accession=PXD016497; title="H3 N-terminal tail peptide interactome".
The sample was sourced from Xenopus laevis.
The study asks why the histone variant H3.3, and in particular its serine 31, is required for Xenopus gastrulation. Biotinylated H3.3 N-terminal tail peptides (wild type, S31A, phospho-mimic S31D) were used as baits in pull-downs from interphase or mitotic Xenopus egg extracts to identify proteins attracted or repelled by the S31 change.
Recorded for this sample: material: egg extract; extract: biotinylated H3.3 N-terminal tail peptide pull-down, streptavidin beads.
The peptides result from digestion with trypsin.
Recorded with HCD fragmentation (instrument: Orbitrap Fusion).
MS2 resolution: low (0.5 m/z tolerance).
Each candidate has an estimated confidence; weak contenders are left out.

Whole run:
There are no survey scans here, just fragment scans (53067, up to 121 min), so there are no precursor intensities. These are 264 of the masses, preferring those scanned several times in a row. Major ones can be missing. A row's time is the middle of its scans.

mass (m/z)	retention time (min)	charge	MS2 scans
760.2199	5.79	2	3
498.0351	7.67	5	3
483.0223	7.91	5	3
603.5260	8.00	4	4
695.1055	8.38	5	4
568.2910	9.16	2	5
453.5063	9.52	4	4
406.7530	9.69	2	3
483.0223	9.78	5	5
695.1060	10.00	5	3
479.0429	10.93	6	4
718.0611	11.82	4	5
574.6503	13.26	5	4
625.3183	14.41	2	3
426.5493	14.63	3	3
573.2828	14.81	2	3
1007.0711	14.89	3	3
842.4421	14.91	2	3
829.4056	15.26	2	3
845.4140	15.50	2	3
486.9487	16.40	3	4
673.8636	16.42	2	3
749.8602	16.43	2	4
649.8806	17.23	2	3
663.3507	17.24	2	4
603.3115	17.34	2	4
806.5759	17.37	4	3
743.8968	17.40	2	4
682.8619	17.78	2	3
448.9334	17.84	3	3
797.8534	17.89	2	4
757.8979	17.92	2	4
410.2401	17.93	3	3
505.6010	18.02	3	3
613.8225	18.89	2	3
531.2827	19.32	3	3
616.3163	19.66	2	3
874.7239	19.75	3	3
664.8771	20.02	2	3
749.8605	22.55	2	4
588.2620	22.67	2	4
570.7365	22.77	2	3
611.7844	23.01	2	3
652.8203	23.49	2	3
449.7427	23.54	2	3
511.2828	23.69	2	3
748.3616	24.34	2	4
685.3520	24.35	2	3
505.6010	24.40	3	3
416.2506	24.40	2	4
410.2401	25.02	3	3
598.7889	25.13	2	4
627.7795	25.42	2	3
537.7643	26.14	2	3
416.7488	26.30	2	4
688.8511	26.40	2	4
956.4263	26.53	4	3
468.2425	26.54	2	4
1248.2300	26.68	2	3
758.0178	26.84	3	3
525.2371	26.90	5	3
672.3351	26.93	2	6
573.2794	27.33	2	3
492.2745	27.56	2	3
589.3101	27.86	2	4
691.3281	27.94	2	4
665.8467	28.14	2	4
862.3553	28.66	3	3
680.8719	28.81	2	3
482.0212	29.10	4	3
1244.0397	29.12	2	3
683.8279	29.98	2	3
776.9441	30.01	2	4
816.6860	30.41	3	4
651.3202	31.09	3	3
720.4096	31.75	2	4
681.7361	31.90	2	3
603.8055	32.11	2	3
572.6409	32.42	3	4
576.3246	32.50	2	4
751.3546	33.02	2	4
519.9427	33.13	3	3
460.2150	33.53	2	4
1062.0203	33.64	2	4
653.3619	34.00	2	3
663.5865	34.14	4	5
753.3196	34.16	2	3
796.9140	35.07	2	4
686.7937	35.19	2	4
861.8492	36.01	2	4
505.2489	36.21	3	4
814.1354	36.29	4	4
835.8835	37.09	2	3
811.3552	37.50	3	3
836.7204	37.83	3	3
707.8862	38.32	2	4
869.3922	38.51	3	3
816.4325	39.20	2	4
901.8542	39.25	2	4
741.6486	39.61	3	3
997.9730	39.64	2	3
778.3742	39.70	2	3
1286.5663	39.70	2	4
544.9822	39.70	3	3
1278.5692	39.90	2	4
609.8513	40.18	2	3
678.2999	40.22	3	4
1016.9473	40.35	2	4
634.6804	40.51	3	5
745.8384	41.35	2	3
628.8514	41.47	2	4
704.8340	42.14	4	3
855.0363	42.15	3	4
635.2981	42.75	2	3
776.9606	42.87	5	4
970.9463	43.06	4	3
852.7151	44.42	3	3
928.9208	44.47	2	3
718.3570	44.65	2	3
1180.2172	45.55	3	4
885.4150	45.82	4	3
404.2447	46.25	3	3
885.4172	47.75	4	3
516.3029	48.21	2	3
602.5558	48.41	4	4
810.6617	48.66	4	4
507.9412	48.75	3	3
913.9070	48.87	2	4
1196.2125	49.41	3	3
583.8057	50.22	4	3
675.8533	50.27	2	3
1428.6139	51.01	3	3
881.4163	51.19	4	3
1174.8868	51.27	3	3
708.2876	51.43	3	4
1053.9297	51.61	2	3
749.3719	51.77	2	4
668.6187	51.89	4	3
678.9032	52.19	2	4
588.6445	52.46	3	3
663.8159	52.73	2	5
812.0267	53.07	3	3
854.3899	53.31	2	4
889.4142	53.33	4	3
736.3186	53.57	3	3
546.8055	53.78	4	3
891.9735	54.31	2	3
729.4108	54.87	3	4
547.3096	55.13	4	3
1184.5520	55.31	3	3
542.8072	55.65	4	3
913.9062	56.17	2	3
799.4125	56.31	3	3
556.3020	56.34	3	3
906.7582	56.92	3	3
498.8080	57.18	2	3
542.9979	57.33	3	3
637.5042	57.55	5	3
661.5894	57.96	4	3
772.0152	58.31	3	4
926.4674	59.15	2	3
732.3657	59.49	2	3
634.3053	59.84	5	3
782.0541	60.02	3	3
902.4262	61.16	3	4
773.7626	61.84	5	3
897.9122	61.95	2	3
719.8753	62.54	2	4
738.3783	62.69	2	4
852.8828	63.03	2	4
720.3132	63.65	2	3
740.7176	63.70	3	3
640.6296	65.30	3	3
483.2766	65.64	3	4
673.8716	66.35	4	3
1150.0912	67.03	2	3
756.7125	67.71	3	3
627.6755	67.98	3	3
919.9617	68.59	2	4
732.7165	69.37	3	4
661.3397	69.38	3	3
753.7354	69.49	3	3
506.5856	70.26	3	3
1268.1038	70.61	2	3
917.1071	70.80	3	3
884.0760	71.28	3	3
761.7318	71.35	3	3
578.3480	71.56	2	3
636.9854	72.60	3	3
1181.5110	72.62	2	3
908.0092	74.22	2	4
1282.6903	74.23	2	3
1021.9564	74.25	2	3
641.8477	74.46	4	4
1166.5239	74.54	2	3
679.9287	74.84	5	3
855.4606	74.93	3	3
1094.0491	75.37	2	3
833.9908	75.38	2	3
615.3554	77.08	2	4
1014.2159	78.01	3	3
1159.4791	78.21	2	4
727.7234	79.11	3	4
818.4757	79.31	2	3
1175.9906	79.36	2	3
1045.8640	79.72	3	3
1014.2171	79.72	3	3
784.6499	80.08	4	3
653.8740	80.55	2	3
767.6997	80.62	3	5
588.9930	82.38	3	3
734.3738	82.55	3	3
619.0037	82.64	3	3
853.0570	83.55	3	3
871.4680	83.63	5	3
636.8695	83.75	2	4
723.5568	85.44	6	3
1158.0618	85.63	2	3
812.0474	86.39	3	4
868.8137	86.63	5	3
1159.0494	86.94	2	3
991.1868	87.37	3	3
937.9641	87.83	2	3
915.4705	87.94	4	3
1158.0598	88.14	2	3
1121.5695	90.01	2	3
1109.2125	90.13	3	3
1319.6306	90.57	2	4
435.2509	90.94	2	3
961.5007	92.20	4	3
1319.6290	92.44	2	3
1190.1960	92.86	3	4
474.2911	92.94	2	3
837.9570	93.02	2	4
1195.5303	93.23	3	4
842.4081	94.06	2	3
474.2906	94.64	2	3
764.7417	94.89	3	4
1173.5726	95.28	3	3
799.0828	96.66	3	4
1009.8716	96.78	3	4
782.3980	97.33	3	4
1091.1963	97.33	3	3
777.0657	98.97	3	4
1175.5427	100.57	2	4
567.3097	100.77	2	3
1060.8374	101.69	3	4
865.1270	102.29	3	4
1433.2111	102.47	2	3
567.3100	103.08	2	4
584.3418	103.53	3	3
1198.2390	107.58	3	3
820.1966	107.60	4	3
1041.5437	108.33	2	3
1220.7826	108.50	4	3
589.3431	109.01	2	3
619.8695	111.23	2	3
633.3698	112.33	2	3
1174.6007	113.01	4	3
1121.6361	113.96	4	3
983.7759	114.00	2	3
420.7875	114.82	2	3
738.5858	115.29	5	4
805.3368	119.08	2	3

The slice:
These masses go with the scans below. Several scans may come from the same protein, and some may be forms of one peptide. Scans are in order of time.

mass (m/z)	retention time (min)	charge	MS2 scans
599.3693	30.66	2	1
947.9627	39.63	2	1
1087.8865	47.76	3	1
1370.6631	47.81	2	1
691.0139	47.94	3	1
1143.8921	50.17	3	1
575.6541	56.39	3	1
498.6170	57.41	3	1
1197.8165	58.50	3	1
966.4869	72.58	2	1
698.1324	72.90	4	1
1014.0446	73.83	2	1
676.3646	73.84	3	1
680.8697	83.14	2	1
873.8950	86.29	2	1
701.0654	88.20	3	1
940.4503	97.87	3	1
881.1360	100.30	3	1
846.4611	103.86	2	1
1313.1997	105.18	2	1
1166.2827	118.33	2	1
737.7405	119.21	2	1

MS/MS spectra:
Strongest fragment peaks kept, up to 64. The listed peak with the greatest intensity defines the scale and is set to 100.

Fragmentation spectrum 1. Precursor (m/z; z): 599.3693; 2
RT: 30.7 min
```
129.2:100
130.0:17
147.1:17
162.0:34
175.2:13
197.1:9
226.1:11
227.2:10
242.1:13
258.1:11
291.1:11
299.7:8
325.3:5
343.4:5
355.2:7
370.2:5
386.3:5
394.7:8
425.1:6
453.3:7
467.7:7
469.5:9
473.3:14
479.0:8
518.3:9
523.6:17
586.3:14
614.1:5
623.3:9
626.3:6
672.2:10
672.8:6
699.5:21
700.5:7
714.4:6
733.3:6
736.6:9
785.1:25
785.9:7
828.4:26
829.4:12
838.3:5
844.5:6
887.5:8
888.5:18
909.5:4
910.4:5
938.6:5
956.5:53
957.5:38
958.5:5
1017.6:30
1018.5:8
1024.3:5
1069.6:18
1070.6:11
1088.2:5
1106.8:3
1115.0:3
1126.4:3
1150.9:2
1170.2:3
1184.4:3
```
Likeliest peptide: KIQEILAQVR (99%)
Source protein: Insulin-like growth factor 2 mRNA-binding protein 3-A (igf2bp3-a, O73932) (or a close relative)
Matched peaks:
```
129.2:100 unknown
130.0:17 unknown
147.1:17 unknown
162.0:34 unknown
175.2:13 y1
197.1:9 unknown
226.1:11 unknown
227.2:10 unknown
242.1:13 b2
258.1:11 unknown
291.1:11 unknown
299.7:8 unknown
325.3:5 unknown
343.4:5 unknown
355.2:7 unknown
370.2:5 b3
386.3:5 unknown
394.7:8 unknown
425.1:6 unknown
453.3:7 unknown
467.7:7 unknown
469.5:9 unknown
473.3:14 y4
479.0:8 y8++
518.3:9 unknown
523.6:17 unknown
586.3:14 y5
614.1:5 unknown
623.3:9 unknown
626.3:6 unknown
672.2:10 unknown
672.8:6 unknown
699.5:21 y6
700.5:7 y6 isotope
714.4:6 unknown
733.3:6 unknown
736.6:9 unknown
785.1:25 unknown
785.9:7 unknown
828.4:26 y7
829.4:12 y7 isotope
838.3:5 unknown
844.5:6 unknown
887.5:8 unknown
888.5:18 unknown
909.5:4 unknown
910.4:5 unknown
938.6:5 y8-H2O
956.5:53 y8
957.5:38 y8 isotope
958.5:5 unknown
1017.6:30 unknown
1018.5:8 unknown
1024.3:5 unknown
1069.6:18 y9
1070.6:11 y9 isotope
1088.2:5 unknown
1106.8:3 unknown
1115.0:3 unknown
1126.4:3 unknown
1150.9:2 unknown
1170.2:3 unknown
1184.4:3 unknown
```

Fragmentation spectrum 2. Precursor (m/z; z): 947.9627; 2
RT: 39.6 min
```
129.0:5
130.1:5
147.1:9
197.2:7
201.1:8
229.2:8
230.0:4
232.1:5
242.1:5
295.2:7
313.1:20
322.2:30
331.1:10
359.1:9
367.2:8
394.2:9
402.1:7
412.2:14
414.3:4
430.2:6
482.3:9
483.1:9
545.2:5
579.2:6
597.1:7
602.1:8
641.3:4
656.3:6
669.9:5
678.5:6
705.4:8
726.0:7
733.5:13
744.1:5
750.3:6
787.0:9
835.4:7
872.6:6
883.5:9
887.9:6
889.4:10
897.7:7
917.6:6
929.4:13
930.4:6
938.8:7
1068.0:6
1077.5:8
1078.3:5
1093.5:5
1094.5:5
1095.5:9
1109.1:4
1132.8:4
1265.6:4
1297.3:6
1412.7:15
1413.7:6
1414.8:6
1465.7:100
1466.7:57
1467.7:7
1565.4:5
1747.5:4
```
Likeliest peptide: AASTVPCTSSTGETITGVGR (90%)
Source protein: calcium/calmodulin-dependent protein kinase (camk2g.L, A0A974CER1)
Matched peaks:
```
129.0:5 unknown
130.1:5 unknown
147.1:9 unknown
197.2:7 unknown
201.1:8 unknown
229.2:8 unknown
230.0:4 b3
232.1:5 y2
242.1:5 unknown
295.2:7 unknown
313.1:20 b4-H2O
322.2:30 unknown
331.1:10 b4 or y3
359.1:9 unknown
367.2:8 unknown
394.2:9 unknown
402.1:7 unknown
412.2:14 b5-H2O
414.3:4 unknown
430.2:6 b5
482.3:9 unknown
483.1:9 unknown
545.2:5 unknown
579.2:6 unknown
597.1:7 unknown
602.1:8 y6 or a7
641.3:4 unknown
656.3:6 unknown
669.9:5 unknown
678.5:6 unknown
705.4:8 unknown
726.0:7 unknown
733.5:13 y15++
744.1:5 unknown
750.3:6 unknown
787.0:9 unknown
835.4:7 unknown
872.6:6 unknown
883.5:9 unknown
887.9:6 unknown
889.4:10 y9
897.7:7 unknown
917.6:6 unknown
929.4:13 unknown
930.4:6 unknown
938.8:7 precursor-H2O++
1068.0:6 unknown
1077.5:8 y11
1078.3:5 unknown
1093.5:5 unknown
1094.5:5 unknown
1095.5:9 unknown
1109.1:4 unknown
1132.8:4 unknown
1265.6:4 y13
1297.3:6 unknown
1412.7:15 unknown
1413.7:6 unknown
1414.8:6 unknown
1465.7:100 y15
1466.7:57 y15 isotope
1467.7:7 unknown
1565.4:5 unknown
1747.5:4 unknown
```

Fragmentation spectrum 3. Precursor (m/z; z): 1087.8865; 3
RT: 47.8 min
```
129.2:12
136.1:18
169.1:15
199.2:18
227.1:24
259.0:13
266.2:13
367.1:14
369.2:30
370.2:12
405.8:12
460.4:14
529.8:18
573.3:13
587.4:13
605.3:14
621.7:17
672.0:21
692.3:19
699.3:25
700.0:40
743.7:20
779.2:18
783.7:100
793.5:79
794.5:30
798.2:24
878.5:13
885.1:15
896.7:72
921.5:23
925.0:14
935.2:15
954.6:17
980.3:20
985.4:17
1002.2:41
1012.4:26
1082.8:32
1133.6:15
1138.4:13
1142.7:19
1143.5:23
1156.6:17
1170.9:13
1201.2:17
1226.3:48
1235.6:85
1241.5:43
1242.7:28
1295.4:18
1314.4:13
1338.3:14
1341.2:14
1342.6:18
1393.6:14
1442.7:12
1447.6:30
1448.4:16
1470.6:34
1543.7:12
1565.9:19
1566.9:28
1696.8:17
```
Likeliest peptide: (+42.01)-SEAEPRETEAVTQPEPAPEIHKPDIVPPR (99%)
Source protein: Y-box-binding protein 2-B (ybx2-b, P45441)
Matched peaks:
```
129.2:12 unknown
136.1:18 unknown
169.1:15 unknown
199.2:18 unknown
227.1:24 unknown
259.0:13 b2
266.2:13 unknown
367.1:14 unknown
369.2:30 y3
370.2:12 unknown
405.8:12 unknown
460.4:14 unknown
529.8:18 y9++
573.3:13 unknown
587.4:13 unknown
605.3:14 unknown
621.7:17 unknown
672.0:21 b12++
692.3:19 unknown
699.3:25 unknown
700.0:40 unknown
743.7:20 unknown
779.2:18 unknown
783.7:100 y14++
793.5:79 y7
794.5:30 y7 isotope
798.2:24 unknown
878.5:13 unknown
885.1:15 unknown
896.7:72 y16++
921.5:23 y8
925.0:14 unknown
935.2:15 y25+++
954.6:17 unknown
980.3:20 unknown
985.4:17 unknown
1002.2:41 y27+++ or y18-H2O++
1012.4:26 unknown
1082.8:32 unknown
1133.6:15 unknown
1138.4:13 unknown
1142.7:19 unknown
1143.5:23 unknown
1156.6:17 unknown
1170.9:13 b21++
1201.2:17 unknown
1226.3:48 b22-H2O++
1235.6:85 unknown
1241.5:43 b11
1242.7:28 b11 isotope
1295.4:18 unknown
1314.4:13 unknown
1338.3:14 unknown
1341.2:14 b24++
1342.6:18 b12
1393.6:14 unknown
1442.7:12 unknown
1447.6:30 b26++
1448.4:16 unknown
1470.6:34 b13
1543.7:12 unknown
1565.9:19 y14
1566.9:28 y28++
1696.8:17 b15
```

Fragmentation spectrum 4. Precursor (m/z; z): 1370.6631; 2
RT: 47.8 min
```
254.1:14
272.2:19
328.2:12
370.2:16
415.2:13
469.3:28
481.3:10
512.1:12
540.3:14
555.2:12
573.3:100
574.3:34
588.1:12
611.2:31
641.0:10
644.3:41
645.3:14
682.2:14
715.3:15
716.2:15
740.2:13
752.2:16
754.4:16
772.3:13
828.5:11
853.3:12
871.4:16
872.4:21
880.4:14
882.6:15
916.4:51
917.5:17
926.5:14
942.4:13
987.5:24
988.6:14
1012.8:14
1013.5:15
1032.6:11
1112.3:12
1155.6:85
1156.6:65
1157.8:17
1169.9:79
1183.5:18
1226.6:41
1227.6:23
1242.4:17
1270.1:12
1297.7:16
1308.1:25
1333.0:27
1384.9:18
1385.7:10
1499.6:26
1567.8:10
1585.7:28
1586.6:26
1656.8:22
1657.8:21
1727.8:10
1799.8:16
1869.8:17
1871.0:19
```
Likeliest peptide: LASMPSGGAVAAAASGGSAAPAAGGSAAPAEEK (99%)
Source protein: Large ribosomal subunit protein P2 (rplp2.L, Q0IHG1)
Matched peaks:
```
254.1:14 b3-H2O
272.2:19 b3
328.2:12 unknown
370.2:16 unknown
415.2:13 unknown
469.3:28 unknown
481.3:10 unknown
512.1:12 unknown
540.3:14 unknown
555.2:12 y5-H2O
573.3:100 y5
574.3:34 y5 isotope
588.1:12 unknown
611.2:31 unknown
641.0:10 unknown
644.3:41 y6 or b7
645.3:14 unknown
682.2:14 unknown
715.3:15 y7
716.2:15 unknown
740.2:13 unknown
752.2:16 unknown
754.4:16 b9-H2O
772.3:13 b9
828.5:11 unknown
853.3:12 b10-H2O
871.4:16 b10
872.4:21 unknown
880.4:14 unknown
882.6:15 unknown
916.4:51 y10
917.5:17 y10 isotope
926.5:14 y23-H2O++
942.4:13 b11
987.5:24 y11
988.6:14 y11 isotope
1012.8:14 unknown
1013.5:15 b12
1032.6:11 unknown
1112.3:12 unknown
1155.6:85 y13 or b14
1156.6:65 unknown
1157.8:17 unknown
1169.9:79 y29++
1183.5:18 unknown
1226.6:41 y14
1227.6:23 y14 isotope
1242.4:17 unknown
1270.1:12 unknown
1297.7:16 y15
1308.1:25 unknown
1333.0:27 unknown
1384.9:18 unknown
1385.7:10 unknown
1499.6:26 unknown
1567.8:10 b20-H2O or y19-H2O
1585.7:28 y19 or b20
1586.6:26 unknown
1656.8:22 y20
1657.8:21 y20 isotope
1727.8:10 y21
1799.8:16 unknown
1869.8:17 y23
1871.0:19 unknown
```

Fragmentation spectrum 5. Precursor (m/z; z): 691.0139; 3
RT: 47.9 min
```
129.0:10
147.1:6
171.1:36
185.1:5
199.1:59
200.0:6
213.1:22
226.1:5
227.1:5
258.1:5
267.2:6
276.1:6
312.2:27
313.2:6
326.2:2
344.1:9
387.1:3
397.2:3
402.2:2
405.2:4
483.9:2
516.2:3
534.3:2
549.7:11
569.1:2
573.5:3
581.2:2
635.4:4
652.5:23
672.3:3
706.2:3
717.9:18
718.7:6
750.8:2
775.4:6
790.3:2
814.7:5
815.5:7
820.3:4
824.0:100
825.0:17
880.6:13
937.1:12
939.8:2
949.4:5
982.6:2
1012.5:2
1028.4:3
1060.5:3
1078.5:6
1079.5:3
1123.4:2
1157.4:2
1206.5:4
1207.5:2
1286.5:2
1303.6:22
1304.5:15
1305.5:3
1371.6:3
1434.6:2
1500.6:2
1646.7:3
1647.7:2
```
Likeliest peptide: VVLIPDMPKEENATEEEK (99%)
Source protein: LOC100036826 protein (vat1.S, B1H1N8)
Matched peaks:
```
129.0:10 y1-H2O
147.1:6 y1
171.1:36 a2
185.1:5 unknown
199.1:59 b2
200.0:6 unknown
213.1:22 b4++
226.1:5 unknown
227.1:5 unknown
258.1:5 y2-H2O
267.2:6 unknown
276.1:6 y2
312.2:27 b3
313.2:6 unknown
326.2:2 unknown
344.1:9 unknown
387.1:3 y3-H2O
397.2:3 unknown
402.2:2 unknown
405.2:4 y3
483.9:2 unknown
516.2:3 y4-H2O
534.3:2 y4
549.7:11 y14+++
569.1:2 unknown
573.5:3 unknown
581.2:2 unknown
635.4:4 y5
652.5:23 y11++
672.3:3 unknown
706.2:3 y6
717.9:18 y12++
718.7:6 unknown
750.8:2 unknown
775.4:6 y13++
790.3:2 unknown
814.7:5 unknown
815.5:7 unknown
820.3:4 y7
824.0:100 y14++
825.0:17 unknown
880.6:13 y15++
937.1:12 y16++
939.8:2 unknown
949.4:5 y8
982.6:2 unknown
1012.5:2 unknown
1028.4:3 unknown
1060.5:3 y9-H2O
1078.5:6 y9
1079.5:3 y9 isotope
1123.4:2 unknown
1157.4:2 unknown
1206.5:4 y10
1207.5:2 y10 isotope
1286.5:2 unknown
1303.6:22 y11
1304.5:15 y11 isotope
1305.5:3 unknown
1371.6:3 unknown
1434.6:2 y12
1500.6:2 unknown
1646.7:3 y14
1647.7:2 y14 isotope
```

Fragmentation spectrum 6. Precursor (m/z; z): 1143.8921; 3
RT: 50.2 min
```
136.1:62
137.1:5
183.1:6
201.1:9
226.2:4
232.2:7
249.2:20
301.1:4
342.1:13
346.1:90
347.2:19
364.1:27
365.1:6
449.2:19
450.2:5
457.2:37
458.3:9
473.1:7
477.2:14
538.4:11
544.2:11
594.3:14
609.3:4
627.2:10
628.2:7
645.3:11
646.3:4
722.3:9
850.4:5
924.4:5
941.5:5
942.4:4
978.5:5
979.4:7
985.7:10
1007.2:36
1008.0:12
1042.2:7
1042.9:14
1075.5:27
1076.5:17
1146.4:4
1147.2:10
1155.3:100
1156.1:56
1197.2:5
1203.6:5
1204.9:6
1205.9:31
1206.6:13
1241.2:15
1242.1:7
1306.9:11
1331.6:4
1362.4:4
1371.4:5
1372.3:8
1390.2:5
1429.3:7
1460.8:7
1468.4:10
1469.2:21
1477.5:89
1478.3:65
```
Likeliest peptide: VTYIPDEMATPQAPSQQLQQQPQQQHPQGR (99%)
Source protein: Insulin-like growth factor 2 mRNA-binding protein 3-A (igf2bp3-a, O73932)
Matched peaks:
```
136.1:62 imm Y
137.1:5 unknown
183.1:6 b2-H2O
201.1:9 b2
226.2:4 unknown
232.2:7 y2
249.2:20 unknown
301.1:4 unknown
342.1:13 y3-H2O
346.1:90 b3-H2O
347.2:19 unknown
364.1:27 b3
365.1:6 b3 isotope
449.2:19 a4
450.2:5 unknown
457.2:37 y4
458.3:9 y4 isotope
473.1:7 unknown
477.2:14 b4
538.4:11 y9++
544.2:11 unknown
594.3:14 y5
609.3:4 unknown
627.2:10 unknown
628.2:7 unknown
645.3:11 unknown
646.3:4 unknown
722.3:9 y6
850.4:5 y7
924.4:5 unknown
941.5:5 unknown
942.4:4 unknown
978.5:5 y8
979.4:7 unknown
985.7:10 unknown
1007.2:36 y17++
1008.0:12 unknown
1042.2:7 unknown
1042.9:14 y18++
1075.5:27 y9
1076.5:17 y9 isotope
1146.4:4 unknown
1147.2:10 unknown
1155.3:100 y20++
1156.1:56 unknown
1197.2:5 unknown
1203.6:5 y10
1204.9:6 unknown
1205.9:31 y21++
1206.6:13 unknown
1241.2:15 y22++
1242.1:7 unknown
1306.9:11 y23++
1331.6:4 y11
1362.4:4 unknown
1371.4:5 y24++
1372.3:8 unknown
1390.2:5 unknown
1429.3:7 unknown
1460.8:7 unknown
1468.4:10 unknown
1469.2:21 unknown
1477.5:89 y26++
1478.3:65 b26-H2O++
```

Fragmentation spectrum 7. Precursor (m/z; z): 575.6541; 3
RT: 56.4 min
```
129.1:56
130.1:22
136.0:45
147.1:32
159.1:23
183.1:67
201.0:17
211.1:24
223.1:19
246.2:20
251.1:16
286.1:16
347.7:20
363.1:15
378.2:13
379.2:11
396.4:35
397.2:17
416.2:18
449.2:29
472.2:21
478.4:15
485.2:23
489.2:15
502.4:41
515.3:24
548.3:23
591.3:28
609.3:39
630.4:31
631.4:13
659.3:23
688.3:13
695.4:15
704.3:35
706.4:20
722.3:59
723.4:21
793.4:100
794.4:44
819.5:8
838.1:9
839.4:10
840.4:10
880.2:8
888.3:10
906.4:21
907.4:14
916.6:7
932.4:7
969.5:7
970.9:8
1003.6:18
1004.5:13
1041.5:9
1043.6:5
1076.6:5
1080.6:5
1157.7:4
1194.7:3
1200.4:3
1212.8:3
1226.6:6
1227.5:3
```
Likeliest peptide: SYKETIPIYDVAVVK (99%)
Source protein: Velo1 (velo1.L, Q7T226)
Matched peaks:
```
129.1:56 y1-H2O
130.1:22 unknown
136.0:45 imm Y
147.1:32 y1
159.1:23 unknown
183.1:67 unknown
201.0:17 unknown
211.1:24 unknown
223.1:19 a2
246.2:20 y2
251.1:16 b2
286.1:16 unknown
347.7:20 unknown
363.1:15 unknown
378.2:13 unknown
379.2:11 unknown
396.4:35 unknown
397.2:17 unknown
416.2:18 y4
449.2:29 unknown
472.2:21 unknown
478.4:15 unknown
485.2:23 unknown
489.2:15 unknown
502.4:41 y9++
515.3:24 y5
548.3:23 b9++
591.3:28 b5-H2O
609.3:39 y11++ or b5
630.4:31 y6
631.4:13 y6 isotope
659.3:23 unknown
688.3:13 unknown
695.4:15 unknown
704.3:35 b6-H2O
706.4:20 unknown
722.3:59 b6
723.4:21 b6 isotope
793.4:100 y7
794.4:44 y7 isotope
819.5:8 b7 or y14++
838.1:9 unknown
839.4:10 unknown
840.4:10 unknown
880.2:8 unknown
888.3:10 unknown
906.4:21 y8
907.4:14 y8 isotope
916.6:7 unknown
932.4:7 b8
969.5:7 unknown
970.9:8 unknown
1003.6:18 y9
1004.5:13 y9 isotope
1041.5:9 unknown
1043.6:5 unknown
1076.6:5 unknown
1080.6:5 unknown
1157.7:4 unknown
1194.7:3 unknown
1200.4:3 unknown
1212.8:3 unknown
1226.6:6 unknown
1227.5:3 unknown
```

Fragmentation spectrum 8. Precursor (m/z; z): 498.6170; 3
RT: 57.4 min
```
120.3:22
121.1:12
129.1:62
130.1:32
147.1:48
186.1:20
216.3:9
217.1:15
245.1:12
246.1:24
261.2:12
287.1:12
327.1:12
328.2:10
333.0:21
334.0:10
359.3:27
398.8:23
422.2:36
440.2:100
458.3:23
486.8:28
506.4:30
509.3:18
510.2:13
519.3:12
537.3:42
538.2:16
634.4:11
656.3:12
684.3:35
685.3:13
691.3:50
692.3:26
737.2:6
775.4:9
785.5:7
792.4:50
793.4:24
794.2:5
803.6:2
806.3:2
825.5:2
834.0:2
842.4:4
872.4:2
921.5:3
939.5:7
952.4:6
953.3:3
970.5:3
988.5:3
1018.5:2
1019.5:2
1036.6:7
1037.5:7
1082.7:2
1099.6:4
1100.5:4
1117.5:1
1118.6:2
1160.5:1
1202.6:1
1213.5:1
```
Likeliest peptide: ESKIPFTGQFLVK (99%)
Source protein: Insulin-like growth factor 2 mRNA-binding protein 3-A (igf2bp3-a, O73932) (or a close relative)
Matched peaks:
```
120.3:22 imm F
121.1:12 unknown
129.1:62 y1-H2O
130.1:32 unknown
147.1:48 y1
186.1:20 unknown
216.3:9 unknown
217.1:15 b2
245.1:12 unknown
246.1:24 y2
261.2:12 unknown
287.1:12 unknown
327.1:12 b3-H2O
328.2:10 unknown
333.0:21 unknown
334.0:10 unknown
359.3:27 y3
398.8:23 unknown
422.2:36 b8-H2O++ or b8-NH3++
440.2:100 b4-H2O
458.3:23 b4
486.8:28 unknown
506.4:30 y4
509.3:18 unknown
510.2:13 unknown
519.3:12 unknown
537.3:42 b5-H2O
538.2:16 unknown
634.4:11 y5
656.3:12 unknown
684.3:35 b6-H2O
685.3:13 b6-H2O isotope
691.3:50 y6
692.3:26 y6 isotope
737.2:6 unknown
775.4:9 y7-NH3 or a7
785.5:7 unknown
792.4:50 y7
793.4:24 y7 isotope
794.2:5 unknown
803.6:2 unknown
806.3:2 unknown
825.5:2 unknown
834.0:2 unknown
842.4:4 b8-H2O
872.4:2 unknown
921.5:3 y8-H2O
939.5:7 y8
952.4:6 unknown
953.3:3 unknown
970.5:3 b9-H2O
988.5:3 b9
1018.5:2 y9-H2O
1019.5:2 unknown
1036.6:7 y9
1037.5:7 unknown
1082.7:2 unknown
1099.6:4 unknown
1100.5:4 unknown
1117.5:1 b10-H2O
1118.6:2 unknown
1160.5:1 unknown
1202.6:1 unknown
1213.5:1 unknown
```

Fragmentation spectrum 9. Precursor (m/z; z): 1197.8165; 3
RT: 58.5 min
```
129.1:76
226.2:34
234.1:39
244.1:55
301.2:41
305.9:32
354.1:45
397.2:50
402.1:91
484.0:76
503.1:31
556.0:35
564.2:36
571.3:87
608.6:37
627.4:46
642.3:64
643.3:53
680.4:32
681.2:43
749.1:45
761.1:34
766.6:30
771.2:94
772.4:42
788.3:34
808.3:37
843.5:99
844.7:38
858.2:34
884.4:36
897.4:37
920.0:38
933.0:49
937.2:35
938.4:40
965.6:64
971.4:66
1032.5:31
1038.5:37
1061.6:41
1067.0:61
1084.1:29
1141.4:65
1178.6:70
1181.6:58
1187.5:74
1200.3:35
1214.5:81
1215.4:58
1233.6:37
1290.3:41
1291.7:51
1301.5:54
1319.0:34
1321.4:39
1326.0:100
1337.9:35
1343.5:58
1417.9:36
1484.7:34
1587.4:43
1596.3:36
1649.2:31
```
Likeliest peptide: NGETPQAGPIGMEGEEYDEDEENEEAEASSYSK (90%)
Source protein: Vacuolar protein sorting-associated protein VTA1 homolog (vta1.L, Q66IX6)
Matched peaks:
```
129.1:76 y1-H2O
226.2:34 unknown
234.1:39 y2
244.1:55 unknown
301.2:41 b3
305.9:32 unknown
354.1:45 unknown
397.2:50 y3
402.1:91 b4
484.0:76 unknown
503.1:31 unknown
556.0:35 unknown
564.2:36 unknown
571.3:87 y5
608.6:37 unknown
627.4:46 b6
642.3:64 y6
643.3:53 unknown
680.4:32 unknown
681.2:43 unknown
749.1:45 unknown
761.1:34 unknown
766.6:30 unknown
771.2:94 y7
772.4:42 y7 isotope
788.3:34 unknown
808.3:37 unknown
843.5:99 unknown
844.7:38 unknown
858.2:34 unknown
884.4:36 unknown
897.4:37 unknown
920.0:38 unknown
933.0:49 unknown
937.2:35 unknown
938.4:40 b18++
965.6:64 b10
971.4:66 y9
1032.5:31 unknown
1038.5:37 unknown
1061.6:41 unknown
1067.0:61 unknown
1084.1:29 unknown
1141.4:65 unknown
1178.6:70 unknown
1181.6:58 unknown
1187.5:74 unknown
1200.3:35 unknown
1214.5:81 y11
1215.4:58 y11 isotope
1233.6:37 unknown
1290.3:41 unknown
1291.7:51 unknown
1301.5:54 unknown
1319.0:34 unknown
1321.4:39 unknown
1326.0:100 unknown
1337.9:35 unknown
1343.5:58 y12
1417.9:36 unknown
1484.7:34 unknown
1587.4:43 unknown
1596.3:36 unknown
1649.2:31 unknown
```

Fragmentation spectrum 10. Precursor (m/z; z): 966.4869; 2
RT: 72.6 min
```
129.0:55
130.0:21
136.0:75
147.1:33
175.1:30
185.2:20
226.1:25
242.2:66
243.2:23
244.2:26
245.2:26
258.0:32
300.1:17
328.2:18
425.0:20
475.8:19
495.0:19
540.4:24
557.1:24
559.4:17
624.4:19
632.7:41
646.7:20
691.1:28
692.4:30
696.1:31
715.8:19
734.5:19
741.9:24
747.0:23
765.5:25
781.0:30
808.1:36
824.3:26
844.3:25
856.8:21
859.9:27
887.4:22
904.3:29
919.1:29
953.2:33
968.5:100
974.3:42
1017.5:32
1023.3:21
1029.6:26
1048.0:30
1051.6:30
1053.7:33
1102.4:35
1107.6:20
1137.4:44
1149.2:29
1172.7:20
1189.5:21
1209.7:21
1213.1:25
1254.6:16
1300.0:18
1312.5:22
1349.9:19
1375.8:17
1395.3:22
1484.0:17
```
Likeliest peptide: no confident match

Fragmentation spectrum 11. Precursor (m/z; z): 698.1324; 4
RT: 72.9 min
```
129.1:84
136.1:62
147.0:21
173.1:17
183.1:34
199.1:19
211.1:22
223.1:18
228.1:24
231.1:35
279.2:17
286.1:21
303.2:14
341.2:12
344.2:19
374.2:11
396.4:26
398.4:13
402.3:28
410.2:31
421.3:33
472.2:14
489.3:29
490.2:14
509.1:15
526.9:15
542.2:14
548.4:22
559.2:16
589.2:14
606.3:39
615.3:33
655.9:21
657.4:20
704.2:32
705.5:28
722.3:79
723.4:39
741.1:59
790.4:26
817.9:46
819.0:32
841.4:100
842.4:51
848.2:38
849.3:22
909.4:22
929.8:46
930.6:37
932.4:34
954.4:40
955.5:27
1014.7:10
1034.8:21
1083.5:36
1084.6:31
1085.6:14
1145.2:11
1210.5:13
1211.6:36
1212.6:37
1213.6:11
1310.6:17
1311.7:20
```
Compared with scan 7, this peptide measures about 1064.56 Da heavier. Shared peaks include that scan's b6, b8 and b9++. Shifted by that mass, divided by the ion's charge: that scan's y1 to 1211.6 (y10 here), y2 to 1310.6 (y11 here), y9++ to 1034.8 (y18++ here).
Likeliest peptide: SYKETIPIYDVAVVKELPENVVQR (99%)
Source protein: Velo1 (velo1.L, Q7T226)
Matched peaks:
```
129.1:84 unknown
136.1:62 imm Y
147.0:21 unknown
173.1:17 unknown
183.1:34 unknown
199.1:19 unknown
211.1:22 unknown
223.1:18 a2
228.1:24 unknown
231.1:35 unknown
279.2:17 unknown
286.1:21 y2-NH3
303.2:14 y2
341.2:12 unknown
344.2:19 unknown
374.2:11 unknown
396.4:26 unknown
398.4:13 unknown
402.3:28 y3
410.2:31 b7++
421.3:33 y7++
472.2:14 unknown
489.3:29 unknown
490.2:14 unknown
509.1:15 unknown
526.9:15 unknown
542.2:14 y9++
548.4:22 b9++
559.2:16 unknown
589.2:14 unknown
606.3:39 y10++ or b10++
615.3:33 y5
655.9:21 y11++
657.4:20 unknown
704.2:32 b6-H2O
705.5:28 unknown
722.3:79 b6
723.4:39 b6 isotope
741.1:59 y13++
790.4:26 y14++
817.9:46 unknown
819.0:32 unknown
841.4:100 y7
842.4:51 y7 isotope
848.2:38 y15++
849.3:22 unknown
909.4:22 b16-H2O++
929.8:46 y16++
930.6:37 unknown
932.4:34 b8
954.4:40 y8
955.5:27 y8 isotope
1014.7:10 b18-H2O++
1034.8:21 y18++
1083.5:36 y9
1084.6:31 y9 isotope
1085.6:14 unknown
1145.2:11 b20++
1210.5:13 b10
1211.6:36 y10
1212.6:37 unknown
1213.6:11 unknown
1310.6:17 y11
1311.7:20 unknown
```

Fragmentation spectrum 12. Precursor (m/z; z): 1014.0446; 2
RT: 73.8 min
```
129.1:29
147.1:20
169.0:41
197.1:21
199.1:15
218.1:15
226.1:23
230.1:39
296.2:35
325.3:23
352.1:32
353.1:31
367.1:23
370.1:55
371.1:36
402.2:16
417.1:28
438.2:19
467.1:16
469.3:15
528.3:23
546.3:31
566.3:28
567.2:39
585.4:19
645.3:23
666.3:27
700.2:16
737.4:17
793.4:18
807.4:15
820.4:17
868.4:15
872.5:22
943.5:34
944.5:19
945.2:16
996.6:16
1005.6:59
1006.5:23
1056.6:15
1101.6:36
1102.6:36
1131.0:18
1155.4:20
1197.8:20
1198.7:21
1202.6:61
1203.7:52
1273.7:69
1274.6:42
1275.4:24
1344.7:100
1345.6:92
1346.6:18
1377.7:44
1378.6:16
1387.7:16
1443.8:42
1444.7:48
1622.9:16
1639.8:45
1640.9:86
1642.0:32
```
Likeliest peptide: QTSAPVVAATSAANLVEQAAK (99%)
Source protein: calcium/calmodulin-dependent protein kinase (camk2g.L, A0A974CER1)
Matched peaks:
```
129.1:29 y1-H2O
147.1:20 y1
169.0:41 unknown
197.1:21 unknown
199.1:15 unknown
218.1:15 y2
226.1:23 unknown
230.1:39 b2
296.2:35 unknown
325.3:23 unknown
352.1:32 unknown
353.1:31 unknown
367.1:23 unknown
370.1:55 b4-H2O
371.1:36 unknown
402.2:16 unknown
417.1:28 y4
438.2:19 unknown
467.1:16 b5-H2O
469.3:15 unknown
528.3:23 y5-H2O
546.3:31 y5
566.3:28 b6-H2O
567.2:39 b6-NH3
585.4:19 unknown
645.3:23 y6
666.3:27 b7-NH3
700.2:16 unknown
737.4:17 b8-NH3
793.4:18 unknown
807.4:15 b9-H2O
820.4:17 y17++
868.4:15 unknown
872.5:22 y8
943.5:34 y9
944.5:19 y9 isotope
945.2:16 unknown
996.6:16 y10-H2O or b11-NH3
1005.6:59 unknown
1006.5:23 unknown
1056.6:15 a12
1101.6:36 y11
1102.6:36 unknown
1131.0:18 unknown
1155.4:20 unknown
1197.8:20 unknown
1198.7:21 unknown
1202.6:61 y12
1203.7:52 y12 isotope
1273.7:69 y13
1274.6:42 y13 isotope
1275.4:24 unknown
1344.7:100 y14
1345.6:92 y14 isotope
1346.6:18 unknown
1377.7:44 unknown
1378.6:16 unknown
1387.7:16 unknown
1443.8:42 y15
1444.7:48 unknown
1622.9:16 y17-NH3
1639.8:45 y17
1640.9:86 unknown
1642.0:32 unknown
```

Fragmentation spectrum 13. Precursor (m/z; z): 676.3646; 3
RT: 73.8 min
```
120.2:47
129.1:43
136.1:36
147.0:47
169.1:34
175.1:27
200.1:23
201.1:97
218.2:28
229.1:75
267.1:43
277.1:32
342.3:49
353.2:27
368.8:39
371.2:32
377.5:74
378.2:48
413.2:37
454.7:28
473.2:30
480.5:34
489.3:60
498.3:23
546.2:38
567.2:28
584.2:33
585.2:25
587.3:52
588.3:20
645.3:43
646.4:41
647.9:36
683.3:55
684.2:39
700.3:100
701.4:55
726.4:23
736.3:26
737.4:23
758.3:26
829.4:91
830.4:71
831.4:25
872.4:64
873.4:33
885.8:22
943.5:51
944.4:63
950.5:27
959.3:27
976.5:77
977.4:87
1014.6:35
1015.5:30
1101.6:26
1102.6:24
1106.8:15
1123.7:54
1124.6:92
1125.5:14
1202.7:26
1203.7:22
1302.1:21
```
Same neutral mass as scan 12, in a different charge state and at about the same time. Shared peaks include that scan's y1, y2, y5, y6, y8, y9, y11 and y12.
Likeliest peptide: QTSAPVVAATSAANLVEQAAK (99%)
Source protein: calcium/calmodulin-dependent protein kinase (camk2g.L, A0A974CER1)
Matched peaks:
```
120.2:47 unknown
129.1:43 y1-H2O
136.1:36 unknown
147.0:47 y1
169.1:34 unknown
175.1:27 unknown
200.1:23 y2-H2O or y4-H2O++
201.1:97 unknown
218.2:28 y2
229.1:75 unknown
267.1:43 unknown
277.1:32 unknown
342.3:49 unknown
353.2:27 unknown
368.8:39 unknown
371.2:32 unknown
377.5:74 unknown
378.2:48 unknown
413.2:37 unknown
454.7:28 b10-H2O++
473.2:30 unknown
480.5:34 unknown
489.3:60 unknown
498.3:23 b11-H2O++
546.2:38 y5
567.2:28 b6-NH3
584.2:33 b6
585.2:25 unknown
587.3:52 unknown
588.3:20 unknown
645.3:43 y6
646.4:41 unknown
647.9:36 unknown
683.3:55 b7
684.2:39 unknown
700.3:100 unknown
701.4:55 unknown
726.4:23 a8
736.3:26 b8-H2O
737.4:23 unknown
758.3:26 y7
829.4:91 unknown
830.4:71 unknown
831.4:25 unknown
872.4:64 y8
873.4:33 y8 isotope
885.8:22 unknown
943.5:51 y9
944.4:63 unknown
950.5:27 y20++
959.3:27 unknown
976.5:77 unknown
977.4:87 unknown
1014.6:35 y10
1015.5:30 unknown
1101.6:26 y11
1102.6:24 unknown
1106.8:15 unknown
1123.7:54 unknown
1124.6:92 unknown
1125.5:14 unknown
1202.7:26 y12
1203.7:22 y12 isotope
1302.1:21 unknown
```

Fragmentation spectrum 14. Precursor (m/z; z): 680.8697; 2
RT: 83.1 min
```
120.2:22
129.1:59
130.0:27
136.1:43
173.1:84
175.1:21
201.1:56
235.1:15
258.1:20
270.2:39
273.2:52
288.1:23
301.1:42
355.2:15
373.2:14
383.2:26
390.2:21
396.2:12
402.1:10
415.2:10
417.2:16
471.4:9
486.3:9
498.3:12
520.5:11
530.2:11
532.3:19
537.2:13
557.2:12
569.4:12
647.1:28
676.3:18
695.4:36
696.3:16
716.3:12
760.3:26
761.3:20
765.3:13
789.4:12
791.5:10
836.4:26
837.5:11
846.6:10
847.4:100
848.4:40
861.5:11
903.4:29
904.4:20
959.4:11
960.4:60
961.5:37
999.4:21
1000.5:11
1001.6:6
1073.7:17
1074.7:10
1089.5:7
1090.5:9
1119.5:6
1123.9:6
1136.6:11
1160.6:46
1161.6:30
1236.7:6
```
Likeliest peptide: SLSLLSLDDIER (99%)
Source protein: Ubiquitin-like protein 4A (ubl4a, Q0D261)
Matched peaks:
```
120.2:22 unknown
129.1:59 unknown
130.0:27 unknown
136.1:43 unknown
173.1:84 a2
175.1:21 y1
201.1:56 b2
235.1:15 unknown
258.1:20 unknown
270.2:39 b3-H2O
273.2:52 unknown
288.1:23 b3
301.1:42 unknown
355.2:15 unknown
373.2:14 a4
383.2:26 b4-H2O
390.2:21 unknown
396.2:12 unknown
402.1:10 unknown
415.2:10 unknown
417.2:16 y3
471.4:9 unknown
486.3:9 a5
498.3:12 unknown
520.5:11 unknown
530.2:11 unknown
532.3:19 y4
537.2:13 y9++
557.2:12 unknown
569.4:12 unknown
647.1:28 unknown
676.3:18 unknown
695.4:36 unknown
696.3:16 unknown
716.3:12 unknown
760.3:26 y6
761.3:20 unknown
765.3:13 unknown
789.4:12 unknown
791.5:10 unknown
836.4:26 unknown
837.5:11 unknown
846.6:10 unknown
847.4:100 y7
848.4:40 y7 isotope
861.5:11 unknown
903.4:29 unknown
904.4:20 unknown
959.4:11 unknown
960.4:60 y8
961.5:37 y8 isotope
999.4:21 unknown
1000.5:11 unknown
1001.6:6 unknown
1073.7:17 y9
1074.7:10 y9 isotope
1089.5:7 unknown
1090.5:9 unknown
1119.5:6 unknown
1123.9:6 unknown
1136.6:11 unknown
1160.6:46 y10
1161.6:30 y10 isotope
1236.7:6 unknown
```

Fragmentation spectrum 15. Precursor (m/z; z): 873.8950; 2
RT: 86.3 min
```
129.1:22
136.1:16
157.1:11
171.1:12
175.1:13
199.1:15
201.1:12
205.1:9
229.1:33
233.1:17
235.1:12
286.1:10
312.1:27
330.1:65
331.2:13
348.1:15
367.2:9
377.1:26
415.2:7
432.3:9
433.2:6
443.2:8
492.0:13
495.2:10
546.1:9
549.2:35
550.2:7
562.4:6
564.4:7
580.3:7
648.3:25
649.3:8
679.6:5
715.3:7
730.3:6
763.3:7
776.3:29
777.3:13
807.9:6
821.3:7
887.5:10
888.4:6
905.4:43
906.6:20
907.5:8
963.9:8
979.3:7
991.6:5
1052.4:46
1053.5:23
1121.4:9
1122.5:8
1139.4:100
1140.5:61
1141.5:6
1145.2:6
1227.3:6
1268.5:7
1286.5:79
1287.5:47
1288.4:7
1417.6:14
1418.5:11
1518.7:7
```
Likeliest peptide: IDTMFSFEQVGDAMR (99%)
Source protein: LOC100036826 protein (vat1.S, B1H1N8)
Matched peaks:
```
129.1:22 unknown
136.1:16 unknown
157.1:11 y1-H2O
171.1:12 unknown
175.1:13 y1
199.1:15 unknown
201.1:12 a2
205.1:9 unknown
229.1:33 b2
233.1:17 unknown
235.1:12 unknown
286.1:10 unknown
312.1:27 b3-H2O
330.1:65 b3
331.2:13 unknown
348.1:15 unknown
367.2:9 unknown
377.1:26 y3
415.2:7 unknown
432.3:9 unknown
433.2:6 unknown
443.2:8 b4-H2O
492.0:13 unknown
495.2:10 unknown
546.1:9 unknown
549.2:35 y5
550.2:7 y5 isotope
562.4:6 unknown
564.4:7 unknown
580.3:7 a5
648.3:25 y6
649.3:8 y6 isotope
679.6:5 unknown
715.3:7 unknown
730.3:6 unknown
763.3:7 unknown
776.3:29 y7
777.3:13 y7 isotope
807.9:6 unknown
821.3:7 unknown
887.5:10 unknown
888.4:6 unknown
905.4:43 y8
906.6:20 y8 isotope
907.5:8 unknown
963.9:8 unknown
979.3:7 unknown
991.6:5 unknown
1052.4:46 y9
1053.5:23 y9 isotope
1121.4:9 y10-H2O
1122.5:8 y10-H2O isotope
1139.4:100 y10
1140.5:61 y10 isotope
1141.5:6 unknown
1145.2:6 unknown
1227.3:6 unknown
1268.5:7 y11-H2O
1286.5:79 y11
1287.5:47 y11 isotope
1288.4:7 unknown
1417.6:14 y12
1418.5:11 y12 isotope
1518.7:7 y13
```

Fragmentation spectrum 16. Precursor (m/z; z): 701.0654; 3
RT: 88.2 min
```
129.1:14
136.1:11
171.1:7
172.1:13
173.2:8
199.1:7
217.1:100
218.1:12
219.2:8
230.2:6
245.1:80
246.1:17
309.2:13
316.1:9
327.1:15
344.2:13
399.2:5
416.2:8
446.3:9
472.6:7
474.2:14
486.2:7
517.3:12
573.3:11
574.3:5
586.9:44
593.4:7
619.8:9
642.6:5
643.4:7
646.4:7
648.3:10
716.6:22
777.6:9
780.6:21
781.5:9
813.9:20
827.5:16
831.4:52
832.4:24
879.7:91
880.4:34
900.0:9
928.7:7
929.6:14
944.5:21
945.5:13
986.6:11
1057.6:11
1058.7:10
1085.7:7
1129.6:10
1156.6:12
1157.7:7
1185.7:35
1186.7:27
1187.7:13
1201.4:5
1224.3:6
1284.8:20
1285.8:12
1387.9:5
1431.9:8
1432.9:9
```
Likeliest peptide: MLVPTQFVGAIIGKEGATIR (99%)
Source protein: Insulin-like growth factor 2 mRNA-binding protein 3-A (igf2bp3-a, O73932) (or a close relative)
Matched peaks:
```
129.1:14 unknown
136.1:11 unknown
171.1:7 unknown
172.1:13 unknown
173.2:8 unknown
199.1:7 unknown
217.1:100 a2
218.1:12 unknown
219.2:8 unknown
230.2:6 unknown
245.1:80 b2
246.1:17 unknown
309.2:13 unknown
316.1:9 a3
327.1:15 unknown
344.2:13 b3
399.2:5 unknown
416.2:8 y8++
446.3:9 unknown
472.6:7 unknown
474.2:14 unknown
486.2:7 unknown
517.3:12 y5
573.3:11 unknown
574.3:5 unknown
586.9:44 y17+++
593.4:7 y12++
619.8:9 y18+++
642.6:5 unknown
643.4:7 y13++
646.4:7 y6
648.3:10 unknown
716.6:22 y14++
777.6:9 unknown
780.6:21 y15++
781.5:9 unknown
813.9:20 unknown
827.5:16 unknown
831.4:52 y8
832.4:24 y8 isotope
879.7:91 y17++
880.4:34 unknown
900.0:9 unknown
928.7:7 unknown
929.6:14 unknown
944.5:21 y9
945.5:13 y9 isotope
986.6:11 unknown
1057.6:11 y10
1058.7:10 unknown
1085.7:7 unknown
1129.6:10 unknown
1156.6:12 unknown
1157.7:7 b11
1185.7:35 y12
1186.7:27 y12 isotope
1187.7:13 unknown
1201.4:5 unknown
1224.3:6 unknown
1284.8:20 y13
1285.8:12 y13 isotope
1387.9:5 unknown
1431.9:8 y14
1432.9:9 y14 isotope
```

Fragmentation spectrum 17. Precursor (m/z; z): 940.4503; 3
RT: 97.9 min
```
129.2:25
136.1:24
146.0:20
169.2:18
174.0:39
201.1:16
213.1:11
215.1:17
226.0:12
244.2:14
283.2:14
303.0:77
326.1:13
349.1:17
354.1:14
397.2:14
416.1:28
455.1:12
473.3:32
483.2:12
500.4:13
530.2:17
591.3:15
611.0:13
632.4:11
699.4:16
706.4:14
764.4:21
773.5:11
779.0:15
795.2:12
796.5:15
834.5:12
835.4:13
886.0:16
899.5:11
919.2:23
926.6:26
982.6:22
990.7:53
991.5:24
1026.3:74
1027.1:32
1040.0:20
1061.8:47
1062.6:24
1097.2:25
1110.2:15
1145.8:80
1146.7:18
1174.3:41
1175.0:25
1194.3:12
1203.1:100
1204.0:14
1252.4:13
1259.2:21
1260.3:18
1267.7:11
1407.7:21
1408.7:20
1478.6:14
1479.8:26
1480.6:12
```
Likeliest peptide: (+42.01)-MELGGPAAAGDTDIAGQQLFKDELSDK (99%)
Source protein: Maternal DNA replication licensing factor mcm6 (mmcm6, Q5FWY4)
Matched peaks:
```
129.2:25 unknown
136.1:24 unknown
146.0:20 a1
169.2:18 unknown
174.0:39 b1
201.1:16 unknown
213.1:11 unknown
215.1:17 unknown
226.0:12 unknown
244.2:14 unknown
283.2:14 unknown
303.0:77 b2
326.1:13 unknown
349.1:17 y3
354.1:14 unknown
397.2:14 unknown
416.1:28 b3
455.1:12 b4-H2O
473.3:32 b4
483.2:12 unknown
500.4:13 unknown
530.2:17 b5
591.3:15 y5
611.0:13 unknown
632.4:11 unknown
699.4:16 unknown
706.4:14 unknown
764.4:21 unknown
773.5:11 unknown
779.0:15 unknown
795.2:12 unknown
796.5:15 y14++
834.5:12 y7
835.4:13 unknown
886.0:16 unknown
899.5:11 unknown
919.2:23 unknown
926.6:26 unknown
982.6:22 unknown
990.7:53 y18++
991.5:24 unknown
1026.3:74 y19++
1027.1:32 unknown
1040.0:20 unknown
1061.8:47 y20++
1062.6:24 unknown
1097.2:25 y21++
1110.2:15 unknown
1145.8:80 y22++
1146.7:18 unknown
1174.3:41 y23++
1175.0:25 unknown
1194.3:12 unknown
1203.1:100 unknown
1204.0:14 unknown
1252.4:13 unknown
1259.2:21 y25++
1260.3:18 unknown
1267.7:11 unknown
1407.7:21 y12
1408.7:20 y12 isotope
1478.6:14 y13
1479.8:26 unknown
1480.6:12 unknown
```

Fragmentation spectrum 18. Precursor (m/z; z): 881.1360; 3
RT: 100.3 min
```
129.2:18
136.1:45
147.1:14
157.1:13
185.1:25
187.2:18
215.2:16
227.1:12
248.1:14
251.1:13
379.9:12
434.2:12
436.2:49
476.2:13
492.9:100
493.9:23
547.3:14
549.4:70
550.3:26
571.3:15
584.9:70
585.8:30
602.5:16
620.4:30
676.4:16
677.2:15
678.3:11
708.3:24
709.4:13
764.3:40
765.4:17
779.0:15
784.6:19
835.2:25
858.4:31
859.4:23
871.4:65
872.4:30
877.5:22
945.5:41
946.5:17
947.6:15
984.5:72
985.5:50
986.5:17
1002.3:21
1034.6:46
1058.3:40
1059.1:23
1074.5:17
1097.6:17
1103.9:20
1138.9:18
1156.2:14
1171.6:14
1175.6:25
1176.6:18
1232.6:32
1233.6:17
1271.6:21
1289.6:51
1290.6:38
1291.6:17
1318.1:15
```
Likeliest peptide: M(+15.99)RYVAAYLLAALGGTESPTIADLTK (99%)
Source protein: Large ribosomal subunit protein P2 (rplp2.L, Q0IHG1)
Matched peaks:
```
129.2:18 unknown
136.1:45 imm Y
147.1:14 y1
157.1:13 unknown
185.1:25 unknown
187.2:18 unknown
215.2:16 unknown
227.1:12 unknown
248.1:14 y2
251.1:13 unknown
379.9:12 unknown
434.2:12 unknown
436.2:49 b7++
476.2:13 y4
492.9:100 b8++
493.9:23 unknown
547.3:14 y5
549.4:70 b9++
550.3:26 unknown
571.3:15 unknown
584.9:70 b10++
585.8:30 unknown
602.5:16 unknown
620.4:30 b11++
676.4:16 unknown
677.2:15 unknown
678.3:11 unknown
708.3:24 b6
709.4:13 b6 isotope
764.3:40 unknown
765.4:17 unknown
779.0:15 unknown
784.6:19 b15++
835.2:25 unknown
858.4:31 y8
859.4:23 unknown
871.4:65 b7
872.4:30 b7 isotope
877.5:22 unknown
945.5:41 y9
946.5:17 y9 isotope
947.6:15 unknown
984.5:72 b8
985.5:50 b8 isotope
986.5:17 unknown
1002.3:21 unknown
1034.6:46 unknown
1058.3:40 unknown
1059.1:23 unknown
1074.5:17 y10
1097.6:17 b9
1103.9:20 unknown
1138.9:18 unknown
1156.2:14 unknown
1171.6:14 unknown
1175.6:25 y11
1176.6:18 y11 isotope
1232.6:32 y12
1233.6:17 y12 isotope
1271.6:21 y13-H2O
1289.6:51 y13
1290.6:38 y13 isotope
1291.6:17 unknown
1318.1:15 unknown
```

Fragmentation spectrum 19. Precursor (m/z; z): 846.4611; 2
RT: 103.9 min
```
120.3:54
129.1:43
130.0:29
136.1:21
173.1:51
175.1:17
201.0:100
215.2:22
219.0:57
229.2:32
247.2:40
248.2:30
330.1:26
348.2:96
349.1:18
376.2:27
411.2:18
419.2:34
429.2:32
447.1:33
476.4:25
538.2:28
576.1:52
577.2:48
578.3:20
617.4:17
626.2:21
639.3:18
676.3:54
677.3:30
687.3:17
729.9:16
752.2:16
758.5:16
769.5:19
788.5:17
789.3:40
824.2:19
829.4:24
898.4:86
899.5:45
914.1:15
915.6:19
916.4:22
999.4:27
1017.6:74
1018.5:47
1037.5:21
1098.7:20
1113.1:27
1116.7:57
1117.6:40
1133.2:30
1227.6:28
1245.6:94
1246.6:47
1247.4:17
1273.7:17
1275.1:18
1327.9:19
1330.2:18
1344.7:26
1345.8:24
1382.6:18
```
Likeliest peptide: none found

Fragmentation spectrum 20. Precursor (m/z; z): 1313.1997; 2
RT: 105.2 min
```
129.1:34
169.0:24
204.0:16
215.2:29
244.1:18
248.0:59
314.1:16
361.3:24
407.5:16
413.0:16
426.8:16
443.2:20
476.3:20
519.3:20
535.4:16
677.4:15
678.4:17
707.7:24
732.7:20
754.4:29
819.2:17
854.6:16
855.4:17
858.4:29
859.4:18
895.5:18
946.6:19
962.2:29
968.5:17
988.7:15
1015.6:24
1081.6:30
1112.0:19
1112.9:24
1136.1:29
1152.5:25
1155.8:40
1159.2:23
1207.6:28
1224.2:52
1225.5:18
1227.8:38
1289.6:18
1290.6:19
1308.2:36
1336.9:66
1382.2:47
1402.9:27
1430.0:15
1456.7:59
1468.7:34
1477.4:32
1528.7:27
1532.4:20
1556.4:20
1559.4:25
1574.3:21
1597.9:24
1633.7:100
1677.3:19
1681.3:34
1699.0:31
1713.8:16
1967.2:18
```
Compared with scan 18, this peptide measures about 16.00 Da lighter. Recurring here: that scan's y2, y4, y8 and y13. Moved by the same mass: that scan's b7 to 855.4, b8 to 968.5, b9 to 1081.6.
Likeliest peptide: MRYVAAYLLAALGGTESPTIADLTK (90%)
Source protein: Large ribosomal subunit protein P2 (rplp2.L, Q0IHG1)
Matched peaks:
```
129.1:34 y1-H2O
169.0:24 unknown
204.0:16 unknown
215.2:29 unknown
244.1:18 unknown
248.0:59 y2
314.1:16 unknown
361.3:24 y3
407.5:16 unknown
413.0:16 unknown
426.8:16 unknown
443.2:20 unknown
476.3:20 y4
519.3:20 unknown
535.4:16 unknown
677.4:15 unknown
678.4:17 unknown
707.7:24 unknown
732.7:20 unknown
754.4:29 unknown
819.2:17 unknown
854.6:16 unknown
855.4:17 b7
858.4:29 y8
859.4:18 y8 isotope
895.5:18 unknown
946.6:19 unknown
962.2:29 unknown
968.5:17 b8
988.7:15 unknown
1015.6:24 unknown
1081.6:30 b9
1112.0:19 unknown
1112.9:24 unknown
1136.1:29 unknown
1152.5:25 b10
1155.8:40 unknown
1159.2:23 unknown
1207.6:28 unknown
1224.2:52 unknown
1225.5:18 unknown
1227.8:38 unknown
1289.6:18 y13
1290.6:19 unknown
1308.2:36 unknown
1336.9:66 b12
1382.2:47 unknown
1402.9:27 y14
1430.0:15 unknown
1456.7:59 y15-NH3
1468.7:34 unknown
1477.4:32 unknown
1528.7:27 unknown
1532.4:20 unknown
1556.4:20 unknown
1559.4:25 unknown
1574.3:21 unknown
1597.9:24 unknown
1633.7:100 unknown
1677.3:19 unknown
1681.3:34 unknown
1699.0:31 unknown
1713.8:16 unknown
1967.2:18 unknown
```

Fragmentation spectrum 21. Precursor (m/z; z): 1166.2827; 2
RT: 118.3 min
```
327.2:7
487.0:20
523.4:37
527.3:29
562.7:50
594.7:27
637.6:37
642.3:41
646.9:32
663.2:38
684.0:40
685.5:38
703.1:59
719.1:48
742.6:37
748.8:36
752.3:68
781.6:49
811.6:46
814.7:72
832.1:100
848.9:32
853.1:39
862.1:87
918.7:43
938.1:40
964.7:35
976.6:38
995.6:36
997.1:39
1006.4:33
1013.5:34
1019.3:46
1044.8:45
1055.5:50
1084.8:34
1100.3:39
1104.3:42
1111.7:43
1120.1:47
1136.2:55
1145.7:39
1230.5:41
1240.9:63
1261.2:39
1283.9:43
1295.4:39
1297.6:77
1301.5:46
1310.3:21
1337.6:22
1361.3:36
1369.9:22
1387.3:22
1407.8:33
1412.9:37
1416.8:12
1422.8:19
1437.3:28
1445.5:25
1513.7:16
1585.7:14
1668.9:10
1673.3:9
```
Likeliest peptide: unidentified

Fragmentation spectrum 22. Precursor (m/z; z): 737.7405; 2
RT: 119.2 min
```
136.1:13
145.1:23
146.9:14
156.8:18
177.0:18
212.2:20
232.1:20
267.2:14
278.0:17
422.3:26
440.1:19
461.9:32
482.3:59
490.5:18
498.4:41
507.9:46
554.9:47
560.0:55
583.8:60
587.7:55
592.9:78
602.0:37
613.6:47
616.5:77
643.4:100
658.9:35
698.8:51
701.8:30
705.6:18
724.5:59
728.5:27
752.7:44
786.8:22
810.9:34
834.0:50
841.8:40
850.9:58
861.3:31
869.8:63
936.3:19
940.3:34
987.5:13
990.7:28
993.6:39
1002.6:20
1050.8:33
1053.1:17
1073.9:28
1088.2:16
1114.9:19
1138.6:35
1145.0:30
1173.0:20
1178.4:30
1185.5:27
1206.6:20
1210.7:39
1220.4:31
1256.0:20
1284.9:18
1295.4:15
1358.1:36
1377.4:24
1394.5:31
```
Likeliest peptide: no confident match

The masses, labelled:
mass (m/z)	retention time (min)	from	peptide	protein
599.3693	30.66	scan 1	KIQEILAQVR	igf2bp3-a (or a close relative)
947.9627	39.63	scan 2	AASTVPCTSSTGETITGVGR	camk2g.L
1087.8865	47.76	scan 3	(+42.01)-SEAEPRETEAVTQPEPAPEIHKPDIVPPR	ybx2-b
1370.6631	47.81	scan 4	LASMPSGGAVAAAASGGSAAPAAGGSAAPAEEK	rplp2.L
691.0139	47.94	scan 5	VVLIPDMPKEENATEEEK	vat1.S
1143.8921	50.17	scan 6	VTYIPDEMATPQAPSQQLQQQPQQQHPQGR	igf2bp3-a
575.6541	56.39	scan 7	SYKETIPIYDVAVVK	velo1.L
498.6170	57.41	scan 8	ESKIPFTGQFLVK	igf2bp3-a (or a close relative)
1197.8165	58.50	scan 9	NGETPQAGPIGMEGEEYDEDEENEEAEASSYSK	vta1.L
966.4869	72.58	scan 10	no label	-
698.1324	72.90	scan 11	SYKETIPIYDVAVVKELPENVVQR	velo1.L
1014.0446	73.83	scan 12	QTSAPVVAATSAANLVEQAAK	camk2g.L
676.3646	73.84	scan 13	QTSAPVVAATSAANLVEQAAK	camk2g.L
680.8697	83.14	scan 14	SLSLLSLDDIER	ubl4a
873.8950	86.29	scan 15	IDTMFSFEQVGDAMR	vat1.S
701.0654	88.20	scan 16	MLVPTQFVGAIIGKEGATIR	igf2bp3-a (or a close relative)
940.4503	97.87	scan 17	(+42.01)-MELGGPAAAGDTDIAGQQLFKDELSDK	mmcm6
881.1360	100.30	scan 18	M(+15.99)RYVAAYLLAALGGTESPTIADLTK	rplp2.L
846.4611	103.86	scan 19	no label	-
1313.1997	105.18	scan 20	MRYVAAYLLAALGGTESPTIADLTK	rplp2.L
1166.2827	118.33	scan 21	no label	-
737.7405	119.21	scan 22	no label	-

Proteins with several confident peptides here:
- Scans 1, 6, 8 and 16: 4 peptides of Insulin-like growth factor 2 mRNA-binding protein 3-A (igf2bp3-a, O73932). These scans cover residues 24-36, 151-180, 210-229 and 565-574 of its 594 residues. 3 of the peptides could also come from a close relative.
- Scans 2, 12 and 13: 2 peptides of calcium/calmodulin-dependent protein kinase (camk2g.L, A0A974CER1). These scans cover residues 324-364 of its 654 residues.
- Scans 4, 18 and 20: 2 peptides of Large ribosomal subunit protein P2 (rplp2.L, Q0IHG1). These scans cover residues 1-25 and 62-94 of its 115 residues.
- Scans 5 and 15: 2 peptides of LOC100036826 protein (vat1.S, B1H1N8). These scans cover residues 368-382 and 393-410 of its 475 residues.
- Scans 7 and 11: 2 peptides of Velo1 (velo1.L, Q7T226). These scans cover residues 222-245 of its 779 residues.